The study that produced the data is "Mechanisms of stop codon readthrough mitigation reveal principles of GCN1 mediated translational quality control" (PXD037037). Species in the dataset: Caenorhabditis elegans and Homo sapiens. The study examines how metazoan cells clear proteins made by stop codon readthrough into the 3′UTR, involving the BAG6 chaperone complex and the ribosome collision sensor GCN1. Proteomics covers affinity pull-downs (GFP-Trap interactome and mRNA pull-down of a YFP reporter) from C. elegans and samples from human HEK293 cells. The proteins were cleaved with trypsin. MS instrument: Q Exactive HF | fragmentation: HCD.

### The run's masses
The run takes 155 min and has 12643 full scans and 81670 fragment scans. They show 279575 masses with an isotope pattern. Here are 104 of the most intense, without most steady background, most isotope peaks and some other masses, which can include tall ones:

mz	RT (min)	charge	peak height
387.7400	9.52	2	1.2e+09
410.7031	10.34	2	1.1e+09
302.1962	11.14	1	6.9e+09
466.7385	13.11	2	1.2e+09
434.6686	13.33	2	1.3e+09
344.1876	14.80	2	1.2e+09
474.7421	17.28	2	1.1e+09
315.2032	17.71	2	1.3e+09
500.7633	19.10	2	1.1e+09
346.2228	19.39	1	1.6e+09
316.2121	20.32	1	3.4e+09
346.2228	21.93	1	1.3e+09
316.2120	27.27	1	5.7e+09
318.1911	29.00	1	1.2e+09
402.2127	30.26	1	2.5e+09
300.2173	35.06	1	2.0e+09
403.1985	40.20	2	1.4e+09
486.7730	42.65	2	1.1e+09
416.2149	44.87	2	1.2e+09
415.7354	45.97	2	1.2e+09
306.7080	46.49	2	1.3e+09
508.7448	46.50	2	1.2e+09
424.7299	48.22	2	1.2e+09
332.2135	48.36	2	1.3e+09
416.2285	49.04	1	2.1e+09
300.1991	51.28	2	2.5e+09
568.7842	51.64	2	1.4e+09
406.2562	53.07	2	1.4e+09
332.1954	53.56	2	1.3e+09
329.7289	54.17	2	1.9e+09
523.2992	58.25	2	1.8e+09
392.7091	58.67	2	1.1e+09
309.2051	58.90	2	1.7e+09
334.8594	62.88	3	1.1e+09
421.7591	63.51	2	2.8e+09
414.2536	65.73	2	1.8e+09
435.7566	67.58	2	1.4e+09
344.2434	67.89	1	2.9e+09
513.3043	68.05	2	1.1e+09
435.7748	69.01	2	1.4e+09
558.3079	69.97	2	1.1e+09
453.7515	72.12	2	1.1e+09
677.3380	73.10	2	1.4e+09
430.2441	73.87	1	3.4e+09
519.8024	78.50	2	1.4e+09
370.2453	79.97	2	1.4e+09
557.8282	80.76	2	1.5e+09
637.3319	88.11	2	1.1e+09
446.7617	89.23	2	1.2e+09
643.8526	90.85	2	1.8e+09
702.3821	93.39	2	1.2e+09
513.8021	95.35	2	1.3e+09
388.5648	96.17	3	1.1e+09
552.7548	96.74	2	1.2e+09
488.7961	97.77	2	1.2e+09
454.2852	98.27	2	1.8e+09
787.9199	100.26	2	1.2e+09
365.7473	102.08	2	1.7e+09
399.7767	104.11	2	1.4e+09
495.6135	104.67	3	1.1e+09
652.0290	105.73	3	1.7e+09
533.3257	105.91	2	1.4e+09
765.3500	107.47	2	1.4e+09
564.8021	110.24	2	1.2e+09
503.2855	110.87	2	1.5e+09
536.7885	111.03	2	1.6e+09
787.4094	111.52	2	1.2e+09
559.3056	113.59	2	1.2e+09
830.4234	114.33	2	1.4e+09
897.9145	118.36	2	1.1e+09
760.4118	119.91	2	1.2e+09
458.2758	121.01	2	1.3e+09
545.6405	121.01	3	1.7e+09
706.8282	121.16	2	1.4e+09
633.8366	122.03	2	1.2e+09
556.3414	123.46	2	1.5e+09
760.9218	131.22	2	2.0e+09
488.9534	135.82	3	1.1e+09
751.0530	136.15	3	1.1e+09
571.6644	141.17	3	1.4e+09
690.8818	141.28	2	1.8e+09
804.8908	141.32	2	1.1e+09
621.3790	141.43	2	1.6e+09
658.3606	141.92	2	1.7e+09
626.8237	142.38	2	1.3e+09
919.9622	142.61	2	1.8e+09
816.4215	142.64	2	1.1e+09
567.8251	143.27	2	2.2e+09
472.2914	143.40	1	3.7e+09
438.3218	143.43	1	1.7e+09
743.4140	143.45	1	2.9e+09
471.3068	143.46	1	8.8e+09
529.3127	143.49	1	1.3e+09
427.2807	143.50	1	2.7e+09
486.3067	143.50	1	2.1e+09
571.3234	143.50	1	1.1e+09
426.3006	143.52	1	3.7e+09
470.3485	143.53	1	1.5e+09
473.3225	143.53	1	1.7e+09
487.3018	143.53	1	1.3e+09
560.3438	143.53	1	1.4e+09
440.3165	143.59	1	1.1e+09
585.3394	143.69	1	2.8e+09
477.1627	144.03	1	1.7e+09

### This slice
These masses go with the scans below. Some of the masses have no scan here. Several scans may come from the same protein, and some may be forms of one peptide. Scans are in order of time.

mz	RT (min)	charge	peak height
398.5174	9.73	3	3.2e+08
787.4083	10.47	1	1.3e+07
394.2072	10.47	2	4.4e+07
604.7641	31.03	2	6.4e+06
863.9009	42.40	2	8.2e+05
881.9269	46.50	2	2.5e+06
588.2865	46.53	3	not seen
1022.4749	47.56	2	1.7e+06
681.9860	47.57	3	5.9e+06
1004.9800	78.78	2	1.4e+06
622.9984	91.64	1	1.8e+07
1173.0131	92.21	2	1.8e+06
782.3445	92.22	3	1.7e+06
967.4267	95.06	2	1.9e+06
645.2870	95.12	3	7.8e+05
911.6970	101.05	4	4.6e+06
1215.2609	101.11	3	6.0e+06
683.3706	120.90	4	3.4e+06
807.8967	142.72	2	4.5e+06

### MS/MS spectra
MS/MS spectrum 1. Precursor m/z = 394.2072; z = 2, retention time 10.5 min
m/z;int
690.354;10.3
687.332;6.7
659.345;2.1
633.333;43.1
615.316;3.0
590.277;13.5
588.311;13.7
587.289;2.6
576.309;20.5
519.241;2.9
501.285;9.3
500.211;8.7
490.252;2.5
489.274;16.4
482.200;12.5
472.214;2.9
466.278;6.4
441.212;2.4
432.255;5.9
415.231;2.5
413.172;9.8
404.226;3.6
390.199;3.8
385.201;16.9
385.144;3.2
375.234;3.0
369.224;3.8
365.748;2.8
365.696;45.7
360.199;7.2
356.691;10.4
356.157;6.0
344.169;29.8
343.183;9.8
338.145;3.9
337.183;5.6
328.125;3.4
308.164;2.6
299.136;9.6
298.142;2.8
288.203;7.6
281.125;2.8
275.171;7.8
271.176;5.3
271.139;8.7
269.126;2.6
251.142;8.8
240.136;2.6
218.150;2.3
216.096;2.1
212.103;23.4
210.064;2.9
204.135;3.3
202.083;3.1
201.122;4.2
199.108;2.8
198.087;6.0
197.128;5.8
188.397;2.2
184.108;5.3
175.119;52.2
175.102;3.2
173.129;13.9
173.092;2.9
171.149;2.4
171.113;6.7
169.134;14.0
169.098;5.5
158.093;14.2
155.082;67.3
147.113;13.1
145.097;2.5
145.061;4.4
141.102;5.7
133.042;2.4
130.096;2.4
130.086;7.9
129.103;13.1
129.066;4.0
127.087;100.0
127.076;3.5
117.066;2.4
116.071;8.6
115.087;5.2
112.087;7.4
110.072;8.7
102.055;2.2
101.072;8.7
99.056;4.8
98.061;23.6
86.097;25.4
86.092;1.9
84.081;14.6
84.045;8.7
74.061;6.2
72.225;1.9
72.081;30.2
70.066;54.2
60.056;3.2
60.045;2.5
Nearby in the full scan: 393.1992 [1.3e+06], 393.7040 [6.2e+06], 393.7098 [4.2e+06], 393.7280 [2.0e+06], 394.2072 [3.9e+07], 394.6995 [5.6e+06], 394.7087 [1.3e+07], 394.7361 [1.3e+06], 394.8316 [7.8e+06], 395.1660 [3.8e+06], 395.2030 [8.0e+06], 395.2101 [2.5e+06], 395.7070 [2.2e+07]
Sequences that fit: {"PNSNSLR": "secure, 99%"}
Ions assigned:
imm. P	70.066
y1+	175.119
imm. L/I	86.097
b2+	212.103
y5+	576.309
parent-H2O++	385.201
y4+	489.274
y1-NH3+	158.093
b5-H2O+	482.200
y6+	690.354
b3+	299.136
b5+	500.211
a3+	271.139
y2+	288.203
imm. R-NH3	112.087
y2-NH3+	271.176
a2+	184.108
y3+	375.234
a5+	472.214
b3-H2O+	281.125
imm. S	60.045

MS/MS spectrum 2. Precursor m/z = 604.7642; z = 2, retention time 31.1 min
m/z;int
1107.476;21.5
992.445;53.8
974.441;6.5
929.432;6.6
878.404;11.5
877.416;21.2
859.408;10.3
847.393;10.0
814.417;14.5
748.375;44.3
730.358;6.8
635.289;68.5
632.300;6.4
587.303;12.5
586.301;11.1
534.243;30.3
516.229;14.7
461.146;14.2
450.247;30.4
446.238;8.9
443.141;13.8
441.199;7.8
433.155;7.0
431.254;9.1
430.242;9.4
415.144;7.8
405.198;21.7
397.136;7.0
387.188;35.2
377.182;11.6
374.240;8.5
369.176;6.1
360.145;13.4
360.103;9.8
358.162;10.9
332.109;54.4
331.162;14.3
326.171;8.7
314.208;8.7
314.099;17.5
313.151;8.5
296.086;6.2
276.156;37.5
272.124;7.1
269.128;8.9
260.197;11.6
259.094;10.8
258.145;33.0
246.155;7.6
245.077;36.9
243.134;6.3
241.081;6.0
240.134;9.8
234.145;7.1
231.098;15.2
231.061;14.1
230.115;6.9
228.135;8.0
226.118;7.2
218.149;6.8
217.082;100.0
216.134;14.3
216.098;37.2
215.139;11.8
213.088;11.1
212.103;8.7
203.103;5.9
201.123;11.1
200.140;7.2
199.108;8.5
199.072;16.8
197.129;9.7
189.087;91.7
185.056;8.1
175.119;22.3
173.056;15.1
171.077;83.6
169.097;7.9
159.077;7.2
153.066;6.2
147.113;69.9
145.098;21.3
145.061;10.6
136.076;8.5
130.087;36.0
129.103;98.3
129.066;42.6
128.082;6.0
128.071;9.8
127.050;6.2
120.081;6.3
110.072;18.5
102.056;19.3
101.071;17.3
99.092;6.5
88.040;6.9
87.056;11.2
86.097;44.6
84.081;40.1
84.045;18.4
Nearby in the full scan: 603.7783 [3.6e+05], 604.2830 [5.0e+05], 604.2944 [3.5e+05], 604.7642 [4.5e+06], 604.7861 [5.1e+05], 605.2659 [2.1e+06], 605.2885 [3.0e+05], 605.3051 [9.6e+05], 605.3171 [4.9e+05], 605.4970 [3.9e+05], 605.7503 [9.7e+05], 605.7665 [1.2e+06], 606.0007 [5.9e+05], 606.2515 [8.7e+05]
Sequences that fit: {"TDDELTEEEK": "secure, 99%"}
Ions assigned:
b2+	217.082
y1-H2O+	129.103
a2+	189.087
y1+	147.113
y5+	635.289
b3+	332.109
y8+	992.445
imm. L/I	86.097
y6+	748.375
imm. K-NH3	84.081
y2+	276.156
internal DE	245.077
y1-NH3+	130.087
y3-H2O+	387.188
y2-H2O+	258.145
y4+	534.243
y3+	405.198
y9+	1107.476
y7+	877.416
imm. E	102.056
imm. E-H2O	84.045
b3-H2O+	314.099
b2-H2O+	199.072
internal TE	231.098
y4-H2O+	516.229
internal DD	231.061
b4-H2O+	443.141
internal LT	215.139
internal TE-H2O	213.088
internal DEL	358.162
internal EE	259.094
y7-H2O+	859.408
internal DDE	360.103
internal LT-H2O	197.129
imm. D	88.040
y6-H2O+	730.358
y8-H2O+	974.441
internal EL	243.134
internal EE-H2O	241.081
internal TE-CO	203.103

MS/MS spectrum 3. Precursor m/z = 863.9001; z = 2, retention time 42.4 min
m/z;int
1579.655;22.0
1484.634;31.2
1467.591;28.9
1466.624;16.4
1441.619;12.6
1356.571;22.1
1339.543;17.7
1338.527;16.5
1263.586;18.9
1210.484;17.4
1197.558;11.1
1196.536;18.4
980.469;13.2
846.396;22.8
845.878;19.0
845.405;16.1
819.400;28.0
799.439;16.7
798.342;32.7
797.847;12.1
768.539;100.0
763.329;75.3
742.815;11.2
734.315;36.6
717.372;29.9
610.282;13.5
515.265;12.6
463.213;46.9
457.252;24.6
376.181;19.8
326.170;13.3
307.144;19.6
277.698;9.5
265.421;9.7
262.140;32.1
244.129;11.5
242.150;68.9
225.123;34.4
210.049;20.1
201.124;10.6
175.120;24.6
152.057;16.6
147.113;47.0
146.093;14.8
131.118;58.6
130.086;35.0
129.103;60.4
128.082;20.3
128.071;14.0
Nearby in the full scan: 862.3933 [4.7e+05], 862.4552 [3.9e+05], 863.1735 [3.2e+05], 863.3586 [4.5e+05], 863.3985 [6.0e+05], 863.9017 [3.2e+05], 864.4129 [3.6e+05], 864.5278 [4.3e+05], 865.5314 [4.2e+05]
Sequences that fit: {"LQQC(cam)SEDRVFSNDK picked at isotope +1": "secure, 99%"}
Ions assigned:
b2+	242.150
y1-H2O+	129.103
y1+	147.113
y4+	463.213
y12-NH3++	734.315
y1-NH3+	130.086
b2-NH3+	225.123
y13-NH3++	798.342
y2+	262.140
y12+	1484.634
y12-NH3+	1467.591
y11+	1356.571
b13+	1579.655
y3+	376.181
b10+	1263.586
y10+	1196.536
y11-NH3+	1339.543
y12-H2O+	1466.624
y5+	610.282
y8+	980.469
y13-H2O++	797.847
y2-H2O+	244.129
y12++	742.815

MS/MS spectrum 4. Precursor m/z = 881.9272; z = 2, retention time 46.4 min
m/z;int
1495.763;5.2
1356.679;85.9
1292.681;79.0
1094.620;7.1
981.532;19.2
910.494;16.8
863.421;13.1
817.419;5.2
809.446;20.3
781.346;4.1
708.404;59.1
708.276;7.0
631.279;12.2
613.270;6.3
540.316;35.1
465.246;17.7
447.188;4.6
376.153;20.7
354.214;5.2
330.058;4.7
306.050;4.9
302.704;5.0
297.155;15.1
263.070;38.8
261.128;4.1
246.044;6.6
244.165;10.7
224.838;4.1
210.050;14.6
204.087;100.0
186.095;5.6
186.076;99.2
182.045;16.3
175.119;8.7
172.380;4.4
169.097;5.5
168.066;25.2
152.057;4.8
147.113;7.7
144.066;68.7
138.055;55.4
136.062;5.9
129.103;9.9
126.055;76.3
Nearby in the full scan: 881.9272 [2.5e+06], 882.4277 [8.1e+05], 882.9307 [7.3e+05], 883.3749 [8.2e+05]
Sequences that fit: {"DM(ox)IATTPAPAQPK with O-linked sugar of composition HexNAc2 (+406.159 Da) (unlocalised)": "probable, 90%"}
Ions assigned:
HexNAc	204.087
HexNAc-H2O	186.076
Y0+	1356.679
HexNAc fragment	144.066
y7+	708.404
HexNAc fragment	138.055
b2+	263.070
y5+	540.316
HexNAc-2H2O	168.066
b3+	376.153
y8+	809.446
y10+	981.532
internal PAPAQ	465.246
y9+	910.494
internal PAQ	297.155
b6-H2O+	631.279
y2+	244.165
y1-H2O+	129.103
y1+	147.113
y11+	1094.620
internal PA	169.097
y3-H2O+	354.214
b4+	447.188
internal M(ox)I	261.128

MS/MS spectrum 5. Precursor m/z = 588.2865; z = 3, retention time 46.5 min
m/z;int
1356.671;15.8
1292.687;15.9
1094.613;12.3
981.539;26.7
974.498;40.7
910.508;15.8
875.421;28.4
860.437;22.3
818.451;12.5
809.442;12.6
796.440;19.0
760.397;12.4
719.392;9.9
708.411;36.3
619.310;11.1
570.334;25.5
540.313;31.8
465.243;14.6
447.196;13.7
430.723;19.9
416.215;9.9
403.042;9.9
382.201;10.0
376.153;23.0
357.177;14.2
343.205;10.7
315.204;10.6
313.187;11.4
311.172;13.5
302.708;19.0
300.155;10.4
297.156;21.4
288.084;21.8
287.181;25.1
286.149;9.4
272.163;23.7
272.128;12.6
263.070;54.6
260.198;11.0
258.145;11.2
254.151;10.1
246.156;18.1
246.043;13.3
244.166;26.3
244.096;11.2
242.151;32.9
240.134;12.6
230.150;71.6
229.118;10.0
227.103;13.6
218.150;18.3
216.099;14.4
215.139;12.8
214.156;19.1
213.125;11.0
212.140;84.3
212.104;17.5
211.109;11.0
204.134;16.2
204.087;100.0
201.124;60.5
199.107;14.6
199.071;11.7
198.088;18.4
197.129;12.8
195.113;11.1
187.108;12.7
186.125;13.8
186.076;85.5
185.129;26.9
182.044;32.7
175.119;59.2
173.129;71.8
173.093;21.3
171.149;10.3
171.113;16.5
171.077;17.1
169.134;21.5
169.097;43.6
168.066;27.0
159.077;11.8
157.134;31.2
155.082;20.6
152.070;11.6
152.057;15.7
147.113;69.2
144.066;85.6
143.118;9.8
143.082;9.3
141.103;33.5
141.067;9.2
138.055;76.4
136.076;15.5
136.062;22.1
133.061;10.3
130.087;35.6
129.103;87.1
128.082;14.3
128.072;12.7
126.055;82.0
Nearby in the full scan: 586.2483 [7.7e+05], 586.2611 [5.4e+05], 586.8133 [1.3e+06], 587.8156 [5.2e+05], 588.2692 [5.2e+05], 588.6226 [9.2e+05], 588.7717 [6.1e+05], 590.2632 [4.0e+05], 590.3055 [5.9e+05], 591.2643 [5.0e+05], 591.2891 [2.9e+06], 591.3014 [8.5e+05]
Sequences that fit: {"DM(ox)IATTPAPAQPK with O-linked sugar of composition HexNAc2 (+406.159 Da); the site is not settled": "probable, 90%"}
Ions assigned:
HexNAc	204.087
y1-H2O+	129.103
HexNAc fragment	144.066
HexNAc-H2O	186.076
HexNAc fragment	138.055
y1+	147.113
b2+	263.070
y7+	708.411
y1-NH3+	130.087
y5+	540.313
HexNAc-2H2O	168.066
y10+	981.539
y2+	244.166
b3+	376.153
internal PAQ	297.156
y9+	910.508
Y0+	1356.671
internal PAPAQ	465.243
b4+	447.196
y8+	809.442
internal APA	240.134
y11+	1094.613
b2-CH4SO+	199.071
internal TTP	300.155

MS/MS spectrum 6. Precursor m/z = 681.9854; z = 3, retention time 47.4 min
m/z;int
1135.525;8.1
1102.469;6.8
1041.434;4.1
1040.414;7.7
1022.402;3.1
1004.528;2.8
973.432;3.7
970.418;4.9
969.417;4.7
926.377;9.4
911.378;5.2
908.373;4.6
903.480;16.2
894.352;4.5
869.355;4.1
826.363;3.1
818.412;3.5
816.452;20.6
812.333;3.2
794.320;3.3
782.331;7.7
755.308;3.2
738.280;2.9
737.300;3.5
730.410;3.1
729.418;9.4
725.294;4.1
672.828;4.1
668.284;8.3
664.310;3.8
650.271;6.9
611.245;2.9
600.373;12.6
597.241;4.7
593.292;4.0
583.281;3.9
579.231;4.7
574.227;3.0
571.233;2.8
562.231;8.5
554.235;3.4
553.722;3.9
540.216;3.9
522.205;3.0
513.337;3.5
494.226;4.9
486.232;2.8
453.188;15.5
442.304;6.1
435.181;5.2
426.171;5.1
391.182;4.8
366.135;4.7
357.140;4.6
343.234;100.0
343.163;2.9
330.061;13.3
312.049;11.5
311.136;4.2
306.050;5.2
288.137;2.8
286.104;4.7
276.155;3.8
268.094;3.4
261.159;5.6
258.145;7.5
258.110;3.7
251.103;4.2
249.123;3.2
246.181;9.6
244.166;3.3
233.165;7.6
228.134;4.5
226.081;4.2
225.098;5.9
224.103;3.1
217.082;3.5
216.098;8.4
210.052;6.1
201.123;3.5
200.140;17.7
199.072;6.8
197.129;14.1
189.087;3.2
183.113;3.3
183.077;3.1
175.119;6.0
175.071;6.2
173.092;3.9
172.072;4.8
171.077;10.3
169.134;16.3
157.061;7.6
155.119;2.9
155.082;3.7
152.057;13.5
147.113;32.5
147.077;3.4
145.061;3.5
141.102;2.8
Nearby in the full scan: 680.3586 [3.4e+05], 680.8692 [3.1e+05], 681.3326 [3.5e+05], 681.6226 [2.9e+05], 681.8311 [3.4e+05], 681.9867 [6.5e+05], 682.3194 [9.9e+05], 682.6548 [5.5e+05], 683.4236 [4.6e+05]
Sequences that fit: {"EWHSGASGGGNTSSESAVPVK": "secure, 99%"}
Ions assigned:
y3+	343.234
y1+	147.113
y8+	816.452
internal VP-CO	169.134
y9+	903.480
b3+	453.188
internal VP	197.129
y6+	600.373
internal TS-H2O	171.077
y2+	246.181
y7+	729.418
b10+	926.377
b12-H2O++	562.231
internal NT	216.098
b6+	668.284
b11+	1040.414
internal SS-H2O	157.061
internal SAV	258.145
b6-H2O+	650.271
internal SE-H2O	199.072
internal SS	175.071
y4+	442.304
internal HS	225.098
b9++	435.181
b9-H2O++	426.171
internal GN	172.072
b5+	597.241
b5-H2O+	579.231
b10-H2O+	908.373
b9+	869.355
b4+	540.216
internal SE	217.082
internal SG	145.061
b7-H2O+	737.300
y5+	513.337
internal SS-CO	147.077
b8-H2O+	794.320
internal TS	189.087
b7+	755.308
b8+	812.333
b11-H2O+	1022.402
b4-H2O+	522.205
b12++	571.233
y10+	1004.528
a2+	288.137

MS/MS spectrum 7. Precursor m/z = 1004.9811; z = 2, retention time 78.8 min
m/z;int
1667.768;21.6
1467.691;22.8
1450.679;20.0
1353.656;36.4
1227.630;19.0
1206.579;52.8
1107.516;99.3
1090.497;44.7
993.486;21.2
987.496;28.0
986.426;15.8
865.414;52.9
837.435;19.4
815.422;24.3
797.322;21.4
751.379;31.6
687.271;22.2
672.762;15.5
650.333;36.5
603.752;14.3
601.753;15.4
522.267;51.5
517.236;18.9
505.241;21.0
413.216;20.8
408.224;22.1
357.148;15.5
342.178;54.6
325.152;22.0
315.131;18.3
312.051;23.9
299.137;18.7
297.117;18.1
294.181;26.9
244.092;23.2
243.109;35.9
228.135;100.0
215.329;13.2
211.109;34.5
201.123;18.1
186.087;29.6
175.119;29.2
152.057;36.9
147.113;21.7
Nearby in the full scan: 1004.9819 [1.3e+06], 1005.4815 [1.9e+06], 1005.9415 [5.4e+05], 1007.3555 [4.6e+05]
Sequences that fit: {"VQNAENFVNQNTQNNFK": "secure, 99%"}
Ions assigned:
b2+	228.135
y9+	1107.516
b3+	342.178
y7+	865.414
y10+	1206.579
y4+	522.267
y9-NH3+	1090.497
y5+	650.333
y11+	1353.656
internal QN	243.109
b2-NH3+	211.109
y6+	751.379
internal NA	186.087
y2+	294.181
internal EN	244.092
y12+	1467.691
y3+	408.224
b3-NH3+	325.152
y1+	147.113
y14+	1667.768
y8+	993.486
y4-NH3+	505.241
b4+	413.216
y12-NH3+	1450.679
internal NAE	315.131

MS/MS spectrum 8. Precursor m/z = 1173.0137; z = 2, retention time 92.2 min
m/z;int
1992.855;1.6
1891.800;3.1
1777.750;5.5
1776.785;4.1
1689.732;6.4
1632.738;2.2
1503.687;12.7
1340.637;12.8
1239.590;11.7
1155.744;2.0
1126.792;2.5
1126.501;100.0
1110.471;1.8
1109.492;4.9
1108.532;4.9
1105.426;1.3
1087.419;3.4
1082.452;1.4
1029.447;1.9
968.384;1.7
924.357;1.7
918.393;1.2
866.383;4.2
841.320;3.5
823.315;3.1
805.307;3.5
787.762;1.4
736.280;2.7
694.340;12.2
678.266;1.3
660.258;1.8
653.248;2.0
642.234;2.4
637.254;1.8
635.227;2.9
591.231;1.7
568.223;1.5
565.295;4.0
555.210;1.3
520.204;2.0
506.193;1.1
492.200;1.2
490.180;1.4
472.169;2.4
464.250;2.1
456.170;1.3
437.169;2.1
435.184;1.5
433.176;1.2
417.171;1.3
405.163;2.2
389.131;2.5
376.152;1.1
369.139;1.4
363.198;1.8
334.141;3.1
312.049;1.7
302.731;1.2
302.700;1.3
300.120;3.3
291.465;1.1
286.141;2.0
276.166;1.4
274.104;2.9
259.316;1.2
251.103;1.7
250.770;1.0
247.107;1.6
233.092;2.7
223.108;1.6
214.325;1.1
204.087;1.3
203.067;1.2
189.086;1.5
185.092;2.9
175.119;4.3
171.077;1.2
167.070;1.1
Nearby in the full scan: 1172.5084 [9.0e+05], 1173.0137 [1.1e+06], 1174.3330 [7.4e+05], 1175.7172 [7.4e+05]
Sequences that fit: {"YSTTDSGEYTIPYGDETTSTR picked at isotope +1": "secure, 99%"}
Ions assigned:
y10+	1126.501
y12+	1340.637
y13+	1503.687
y6+	694.340
y11+	1239.590
y15+	1689.732
y10-NH3+	1109.492
y1+	175.119
y8+	866.383
y16+	1776.785
y5+	565.295
b8+	841.320
b10-H2O+	1087.419
b8-H2O+	823.315
y17+	1891.800
b3-H2O+	334.141
internal SGE	274.104
b2-H2O+	233.092
internal DSGE	389.131
y14+	1632.738
internal STTD	405.163
y4+	464.250
internal SGEY	437.169
y9+	1029.447
b6-H2O+	637.254
y3+	363.198
b2+	251.103
a2+	223.108
y18+	1992.855
b4-H2O+	435.184
b5+	568.223
internal ST	189.086
y20-NH3++	1082.452
y2+	276.166
b10+	1105.426
internal ST-H2O	171.077
internal DS	203.067

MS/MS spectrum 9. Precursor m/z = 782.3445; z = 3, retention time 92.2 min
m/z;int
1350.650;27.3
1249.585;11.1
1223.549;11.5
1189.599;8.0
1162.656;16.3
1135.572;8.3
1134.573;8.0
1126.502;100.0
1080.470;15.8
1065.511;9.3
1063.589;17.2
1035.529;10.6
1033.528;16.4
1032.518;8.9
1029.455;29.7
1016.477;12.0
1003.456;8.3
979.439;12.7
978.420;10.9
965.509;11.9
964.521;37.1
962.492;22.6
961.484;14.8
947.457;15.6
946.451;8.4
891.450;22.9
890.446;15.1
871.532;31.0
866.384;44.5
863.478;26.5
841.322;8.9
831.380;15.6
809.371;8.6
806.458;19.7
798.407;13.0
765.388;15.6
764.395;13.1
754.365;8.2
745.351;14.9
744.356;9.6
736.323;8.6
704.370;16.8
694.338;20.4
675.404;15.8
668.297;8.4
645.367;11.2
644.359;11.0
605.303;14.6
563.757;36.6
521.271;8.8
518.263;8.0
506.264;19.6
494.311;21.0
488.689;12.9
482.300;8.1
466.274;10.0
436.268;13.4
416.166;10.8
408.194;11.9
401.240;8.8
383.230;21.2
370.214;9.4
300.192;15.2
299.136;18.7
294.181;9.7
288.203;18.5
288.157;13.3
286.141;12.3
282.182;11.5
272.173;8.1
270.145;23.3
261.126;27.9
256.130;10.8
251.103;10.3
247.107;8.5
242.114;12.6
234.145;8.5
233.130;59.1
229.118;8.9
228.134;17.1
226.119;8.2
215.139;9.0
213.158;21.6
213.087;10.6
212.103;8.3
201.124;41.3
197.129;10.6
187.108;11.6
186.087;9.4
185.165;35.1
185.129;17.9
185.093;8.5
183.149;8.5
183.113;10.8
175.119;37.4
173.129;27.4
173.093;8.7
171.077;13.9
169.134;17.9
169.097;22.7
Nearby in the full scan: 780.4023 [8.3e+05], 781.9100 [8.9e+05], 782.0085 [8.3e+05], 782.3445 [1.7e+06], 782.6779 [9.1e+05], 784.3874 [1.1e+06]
Sequences that fit: {"YSTTDSGEYTIPYGDETTSTR picked at isotope +1": "probable, 90%"}
Ions assigned:
y10+	1126.502
y8+	866.384
y1+	175.119
y10++	563.757
y9+	1029.455
y6+	694.338
b2+	251.103
b8+	841.322
y7+	809.371

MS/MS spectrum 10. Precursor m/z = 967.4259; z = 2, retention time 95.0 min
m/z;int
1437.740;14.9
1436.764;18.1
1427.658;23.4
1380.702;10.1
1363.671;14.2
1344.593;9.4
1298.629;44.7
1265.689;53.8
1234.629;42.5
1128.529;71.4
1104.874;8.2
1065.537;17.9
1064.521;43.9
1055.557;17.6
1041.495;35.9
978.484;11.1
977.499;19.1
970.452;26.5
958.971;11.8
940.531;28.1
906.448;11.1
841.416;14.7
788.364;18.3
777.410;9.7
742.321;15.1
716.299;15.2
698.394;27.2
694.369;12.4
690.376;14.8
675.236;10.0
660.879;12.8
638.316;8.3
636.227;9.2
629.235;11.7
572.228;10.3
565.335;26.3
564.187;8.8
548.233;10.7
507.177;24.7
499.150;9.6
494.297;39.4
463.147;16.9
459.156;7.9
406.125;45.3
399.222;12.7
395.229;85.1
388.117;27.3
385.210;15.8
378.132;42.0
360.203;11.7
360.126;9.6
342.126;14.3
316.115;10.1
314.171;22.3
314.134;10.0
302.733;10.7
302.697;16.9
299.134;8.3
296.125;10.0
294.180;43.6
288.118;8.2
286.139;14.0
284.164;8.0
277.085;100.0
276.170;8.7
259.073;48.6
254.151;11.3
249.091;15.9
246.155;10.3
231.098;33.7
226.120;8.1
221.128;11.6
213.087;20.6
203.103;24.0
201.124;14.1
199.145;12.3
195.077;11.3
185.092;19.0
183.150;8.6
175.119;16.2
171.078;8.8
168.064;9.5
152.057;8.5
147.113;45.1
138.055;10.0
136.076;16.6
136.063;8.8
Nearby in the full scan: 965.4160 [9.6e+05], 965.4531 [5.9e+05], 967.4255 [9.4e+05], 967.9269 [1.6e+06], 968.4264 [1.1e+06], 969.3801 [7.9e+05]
Sequences that fit: {"TEM(ox)EEGLSAEM(ox)EAVTFK": "secure, 99%"}
Ions assigned:
y3+	395.229
y10+	1128.529
internal EM(ox)E	406.125
y1+	147.113
y12+	1298.629
y10-CH4SO+	1064.521
y2+	294.180
y12-CH4SO+	1234.629
b3+	378.132
y4+	494.297
y9+	1041.495
b2+	231.098
internal EM(ox)E-H2O	388.117
y8+	970.452
y5+	565.335
b4+	507.177
a2+	203.103
y13+	1427.658
b2-H2O+	213.087
y9-CH4SO+	977.499
internal M(ox)EEG	463.147
b7-CH4SO+	742.321
y7+	841.416
y13-CH4SO+	1363.671
y6+	694.369
internal EEG	316.115
b3-CH4SO+	314.134
b6-H2O+	675.236
y7-CH4SO+	777.410
b3-H2O+	360.126
b5+	636.227
y2-H2O+	276.170
internal SAE	288.118

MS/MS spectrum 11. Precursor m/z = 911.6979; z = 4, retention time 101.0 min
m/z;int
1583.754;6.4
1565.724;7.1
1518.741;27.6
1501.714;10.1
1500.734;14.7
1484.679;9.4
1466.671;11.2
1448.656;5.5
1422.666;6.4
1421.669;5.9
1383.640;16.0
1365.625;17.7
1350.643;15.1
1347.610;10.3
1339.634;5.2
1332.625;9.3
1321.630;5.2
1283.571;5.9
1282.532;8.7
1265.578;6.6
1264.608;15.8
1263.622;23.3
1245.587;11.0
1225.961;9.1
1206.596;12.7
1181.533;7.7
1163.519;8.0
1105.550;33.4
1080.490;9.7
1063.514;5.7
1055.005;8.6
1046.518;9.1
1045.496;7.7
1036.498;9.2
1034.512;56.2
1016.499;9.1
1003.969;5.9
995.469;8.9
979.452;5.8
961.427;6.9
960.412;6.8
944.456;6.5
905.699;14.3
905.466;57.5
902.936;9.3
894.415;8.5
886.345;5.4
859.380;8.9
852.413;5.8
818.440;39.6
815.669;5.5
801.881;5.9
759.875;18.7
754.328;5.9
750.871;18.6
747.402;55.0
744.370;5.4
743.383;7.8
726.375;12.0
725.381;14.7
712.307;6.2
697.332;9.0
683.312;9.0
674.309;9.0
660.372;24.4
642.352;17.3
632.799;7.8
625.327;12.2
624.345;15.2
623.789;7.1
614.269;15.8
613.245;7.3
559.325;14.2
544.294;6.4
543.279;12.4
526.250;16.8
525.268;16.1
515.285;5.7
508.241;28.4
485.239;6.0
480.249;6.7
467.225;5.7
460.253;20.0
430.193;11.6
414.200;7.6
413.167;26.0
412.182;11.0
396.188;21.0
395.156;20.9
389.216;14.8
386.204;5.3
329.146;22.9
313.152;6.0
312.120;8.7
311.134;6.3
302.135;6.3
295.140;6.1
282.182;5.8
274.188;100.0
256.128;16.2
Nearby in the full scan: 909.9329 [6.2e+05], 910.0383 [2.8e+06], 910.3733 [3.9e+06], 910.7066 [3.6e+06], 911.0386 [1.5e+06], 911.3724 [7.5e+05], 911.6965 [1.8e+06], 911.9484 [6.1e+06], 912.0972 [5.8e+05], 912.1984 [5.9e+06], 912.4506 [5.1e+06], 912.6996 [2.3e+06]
Sequences that fit: {"QAETLVTPVSSPHASDTTTTTPASGTAESASTVADVR": "secure, 99%"}
Ions assigned:
y2+	274.188
y9+	905.466
y10+	1034.512
y7+	747.402
y8+	818.440
y11+	1105.550
y16+	1518.741
b4-NH3+	413.167
y6+	660.372
y13+	1263.622
b3+	329.146
y4+	460.253
y16++	759.875
y16-H2O++	750.871
b6+	642.352
b5-NH3+	526.250
internal PAS	256.128
b5-H2O+	525.268
y14+	1350.643
y3+	389.216
b7-H2O+	725.381
y16-H2O+	1500.734
y5+	559.325
y12+	1206.596
b5+	543.279
b6-NH3+	625.327
b7-NH3+	726.375
b4+	430.193
b4-H2O+	412.182
y31++	1501.714
b18-H2O++	902.936
y10-H2O+	1016.499
b3-NH3+	312.120
b21-NH3++	1055.005
internal PASGT	414.200
b33-H2O++	1583.754
b3-H2O+	311.134
internal AET	302.135
internal PASG	313.152
internal PASGTA	485.239
b17-H2O++	852.413
b21++	1063.514
a5+	515.285
b15-H2O++	744.370

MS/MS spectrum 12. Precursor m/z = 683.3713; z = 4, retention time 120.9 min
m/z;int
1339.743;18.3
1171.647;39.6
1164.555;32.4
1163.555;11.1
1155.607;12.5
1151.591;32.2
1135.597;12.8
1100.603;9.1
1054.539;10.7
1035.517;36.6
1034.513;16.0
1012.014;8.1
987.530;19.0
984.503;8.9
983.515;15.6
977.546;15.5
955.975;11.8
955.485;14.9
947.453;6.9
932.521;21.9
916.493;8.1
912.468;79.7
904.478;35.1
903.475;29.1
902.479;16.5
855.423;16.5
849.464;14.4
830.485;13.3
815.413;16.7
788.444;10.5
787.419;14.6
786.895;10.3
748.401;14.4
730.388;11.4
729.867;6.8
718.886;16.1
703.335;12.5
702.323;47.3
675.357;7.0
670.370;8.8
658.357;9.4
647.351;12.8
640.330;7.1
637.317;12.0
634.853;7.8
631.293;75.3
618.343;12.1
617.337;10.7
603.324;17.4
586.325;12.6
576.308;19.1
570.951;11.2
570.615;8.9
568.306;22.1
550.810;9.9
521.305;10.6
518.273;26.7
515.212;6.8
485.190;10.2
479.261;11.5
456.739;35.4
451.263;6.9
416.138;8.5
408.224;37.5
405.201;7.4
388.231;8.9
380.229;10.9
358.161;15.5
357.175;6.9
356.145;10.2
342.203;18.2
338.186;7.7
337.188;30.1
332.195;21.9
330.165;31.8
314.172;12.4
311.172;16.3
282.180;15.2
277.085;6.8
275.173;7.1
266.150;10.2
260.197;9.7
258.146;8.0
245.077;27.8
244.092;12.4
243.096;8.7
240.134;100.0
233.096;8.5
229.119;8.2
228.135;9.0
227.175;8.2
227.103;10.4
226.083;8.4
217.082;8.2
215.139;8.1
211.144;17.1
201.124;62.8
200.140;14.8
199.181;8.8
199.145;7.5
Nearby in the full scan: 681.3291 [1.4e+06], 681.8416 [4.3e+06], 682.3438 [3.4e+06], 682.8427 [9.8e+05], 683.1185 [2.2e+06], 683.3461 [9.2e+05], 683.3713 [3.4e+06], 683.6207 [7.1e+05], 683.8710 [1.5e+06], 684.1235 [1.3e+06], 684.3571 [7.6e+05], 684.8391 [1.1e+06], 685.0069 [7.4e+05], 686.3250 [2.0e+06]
Sequences that fit: {"AIEVTPHLAPAAPAPAAPAAPIAPEEEK picked at isotope +1": "secure, 99%"}
Ions assigned:
internal APA	240.134
y8+	912.468
y5+	631.293
y6+	702.323
b12+	1171.647
internal PAAPA	408.224
y8++	456.739
y11+	1151.591
internal EVT	330.165
internal PAAP	337.188
b9+	932.521
y11++	576.308
b14+	1339.743
internal IEV	342.203
y7+	815.413
internal APAA	311.172
b15++	718.886
y9+	983.515
internal LAP	282.180
b7+	748.401
y13++	647.351
b12++	586.325
b3+	314.172
internal PIAPEE	637.317
internal PAAPAA	479.261
b7-H2O+	730.388
y10+	1054.539
internal PAAPIA	521.305
internal PAP	266.150
internal PEEE	485.190
internal PEE	356.145
b11++	550.810
b11+	1100.603
b14++	670.370
y2-H2O+	258.146
b13++	634.853
y3+	405.201

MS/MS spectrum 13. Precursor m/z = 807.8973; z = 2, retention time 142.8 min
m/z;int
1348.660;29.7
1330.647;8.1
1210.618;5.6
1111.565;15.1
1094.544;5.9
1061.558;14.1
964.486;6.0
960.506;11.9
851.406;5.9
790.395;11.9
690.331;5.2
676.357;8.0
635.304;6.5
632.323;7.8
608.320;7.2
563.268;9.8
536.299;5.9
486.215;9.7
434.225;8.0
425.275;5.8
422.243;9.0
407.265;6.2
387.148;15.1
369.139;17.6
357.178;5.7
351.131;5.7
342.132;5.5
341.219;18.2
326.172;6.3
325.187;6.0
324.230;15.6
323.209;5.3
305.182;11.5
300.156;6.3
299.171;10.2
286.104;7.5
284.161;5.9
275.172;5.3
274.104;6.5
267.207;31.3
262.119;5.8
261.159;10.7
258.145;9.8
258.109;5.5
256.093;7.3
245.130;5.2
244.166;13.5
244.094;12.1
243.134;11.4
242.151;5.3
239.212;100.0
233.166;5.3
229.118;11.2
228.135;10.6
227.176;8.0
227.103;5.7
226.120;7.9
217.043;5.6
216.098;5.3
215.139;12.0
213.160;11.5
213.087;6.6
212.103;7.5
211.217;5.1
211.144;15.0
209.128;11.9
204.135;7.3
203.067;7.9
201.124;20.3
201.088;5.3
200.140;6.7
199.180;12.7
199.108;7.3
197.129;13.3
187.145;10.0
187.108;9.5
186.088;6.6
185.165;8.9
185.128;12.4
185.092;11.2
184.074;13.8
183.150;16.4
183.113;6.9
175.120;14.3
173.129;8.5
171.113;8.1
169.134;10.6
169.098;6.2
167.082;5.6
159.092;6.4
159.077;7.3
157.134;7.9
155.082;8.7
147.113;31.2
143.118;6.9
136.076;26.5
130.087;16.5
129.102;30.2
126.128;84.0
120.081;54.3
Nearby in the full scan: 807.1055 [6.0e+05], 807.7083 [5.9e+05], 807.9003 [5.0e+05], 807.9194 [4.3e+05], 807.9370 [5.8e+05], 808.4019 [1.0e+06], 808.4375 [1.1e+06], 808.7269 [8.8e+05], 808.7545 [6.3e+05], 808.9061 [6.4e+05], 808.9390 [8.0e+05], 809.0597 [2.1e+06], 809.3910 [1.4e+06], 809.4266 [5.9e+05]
Sequences that fit: {"DSTTVFLDQWFQK": "secure, 99%"}
Ions assigned:
imm. F	120.081
y1+	147.113
y1-H2O+	129.102
y1-NH3+	130.087
b4-H2O+	387.148
y8+	1111.565
y2-NH3+	258.145
y3+	422.243
b2+	203.067
b3-H2O+	286.104
y4+	608.320
imm. W	159.092
y7+	964.486
y6+	851.406
y9+	1210.618
y2+	275.172

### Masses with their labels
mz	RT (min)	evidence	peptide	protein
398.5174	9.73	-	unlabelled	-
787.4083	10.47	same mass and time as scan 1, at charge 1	PNSNSLR	ifg-1
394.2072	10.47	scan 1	PNSNSLR	ifg-1
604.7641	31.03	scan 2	TDDELTEEEK	ifg-1
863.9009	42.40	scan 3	LQQC(cam)SEDRVFSNDK picked at isotope +1	cbd-1
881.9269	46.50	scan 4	DM(ox)IATTPAPAQPK with O-linked sugar of composition HexNAc2 (+406.159 Da) (unlocalised)	cbd-1
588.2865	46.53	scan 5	DM(ox)IATTPAPAQPK with O-linked sugar of composition HexNAc2 (+406.159 Da) (unlocalised)	cbd-1
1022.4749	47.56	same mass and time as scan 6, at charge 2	EWHSGASGGGNTSSESAVPVK	ifg-1
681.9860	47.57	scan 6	EWHSGASGGGNTSSESAVPVK	ifg-1
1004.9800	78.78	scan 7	VQNAENFVNQNTQNNFK	RNA-directed DNA polymerase (Q17329)
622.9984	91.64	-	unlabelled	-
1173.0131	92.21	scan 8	YSTTDSGEYTIPYGDETTSTR picked at isotope +1	cbd-1
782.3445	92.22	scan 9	YSTTDSGEYTIPYGDETTSTR picked at isotope +1	cbd-1
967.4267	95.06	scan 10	TEM(ox)EEGLSAEM(ox)EAVTFK	ifg-1
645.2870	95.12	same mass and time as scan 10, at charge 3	TEM(ox)EEGLSAEM(ox)EAVTFK	ifg-1
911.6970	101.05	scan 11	QAETLVTPVSSPHASDTTTTTPASGTAESASTVADVR	ifg-1
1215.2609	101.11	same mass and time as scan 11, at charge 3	QAETLVTPVSSPHASDTTTTTPASGTAESASTVADVR	ifg-1
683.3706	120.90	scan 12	AIEVTPHLAPAAPAPAAPAAPIAPEEEK picked at isotope +1	ifg-1
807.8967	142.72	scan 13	DSTTVFLDQWFQK	ifg-1

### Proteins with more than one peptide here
- Scans 1, 2, 6, 10, 11, 12 and 13: 7 peptides of MIF4G domain-containing protein (ifg-1, A0A486WX07). These scans cover residues 156-183, 269-305, 714-726, 800-806, 864-884, 934-943 and 1132-1148 of its 1160 residues.
- Scans 3, 4, 5, 8 and 9: 3 peptides of Chitin-binding domain protein cbd-1 (cbd-1, O45599). These scans cover residues 989-1009, 1090-1102 and 1136-1149 of its 1319 residues.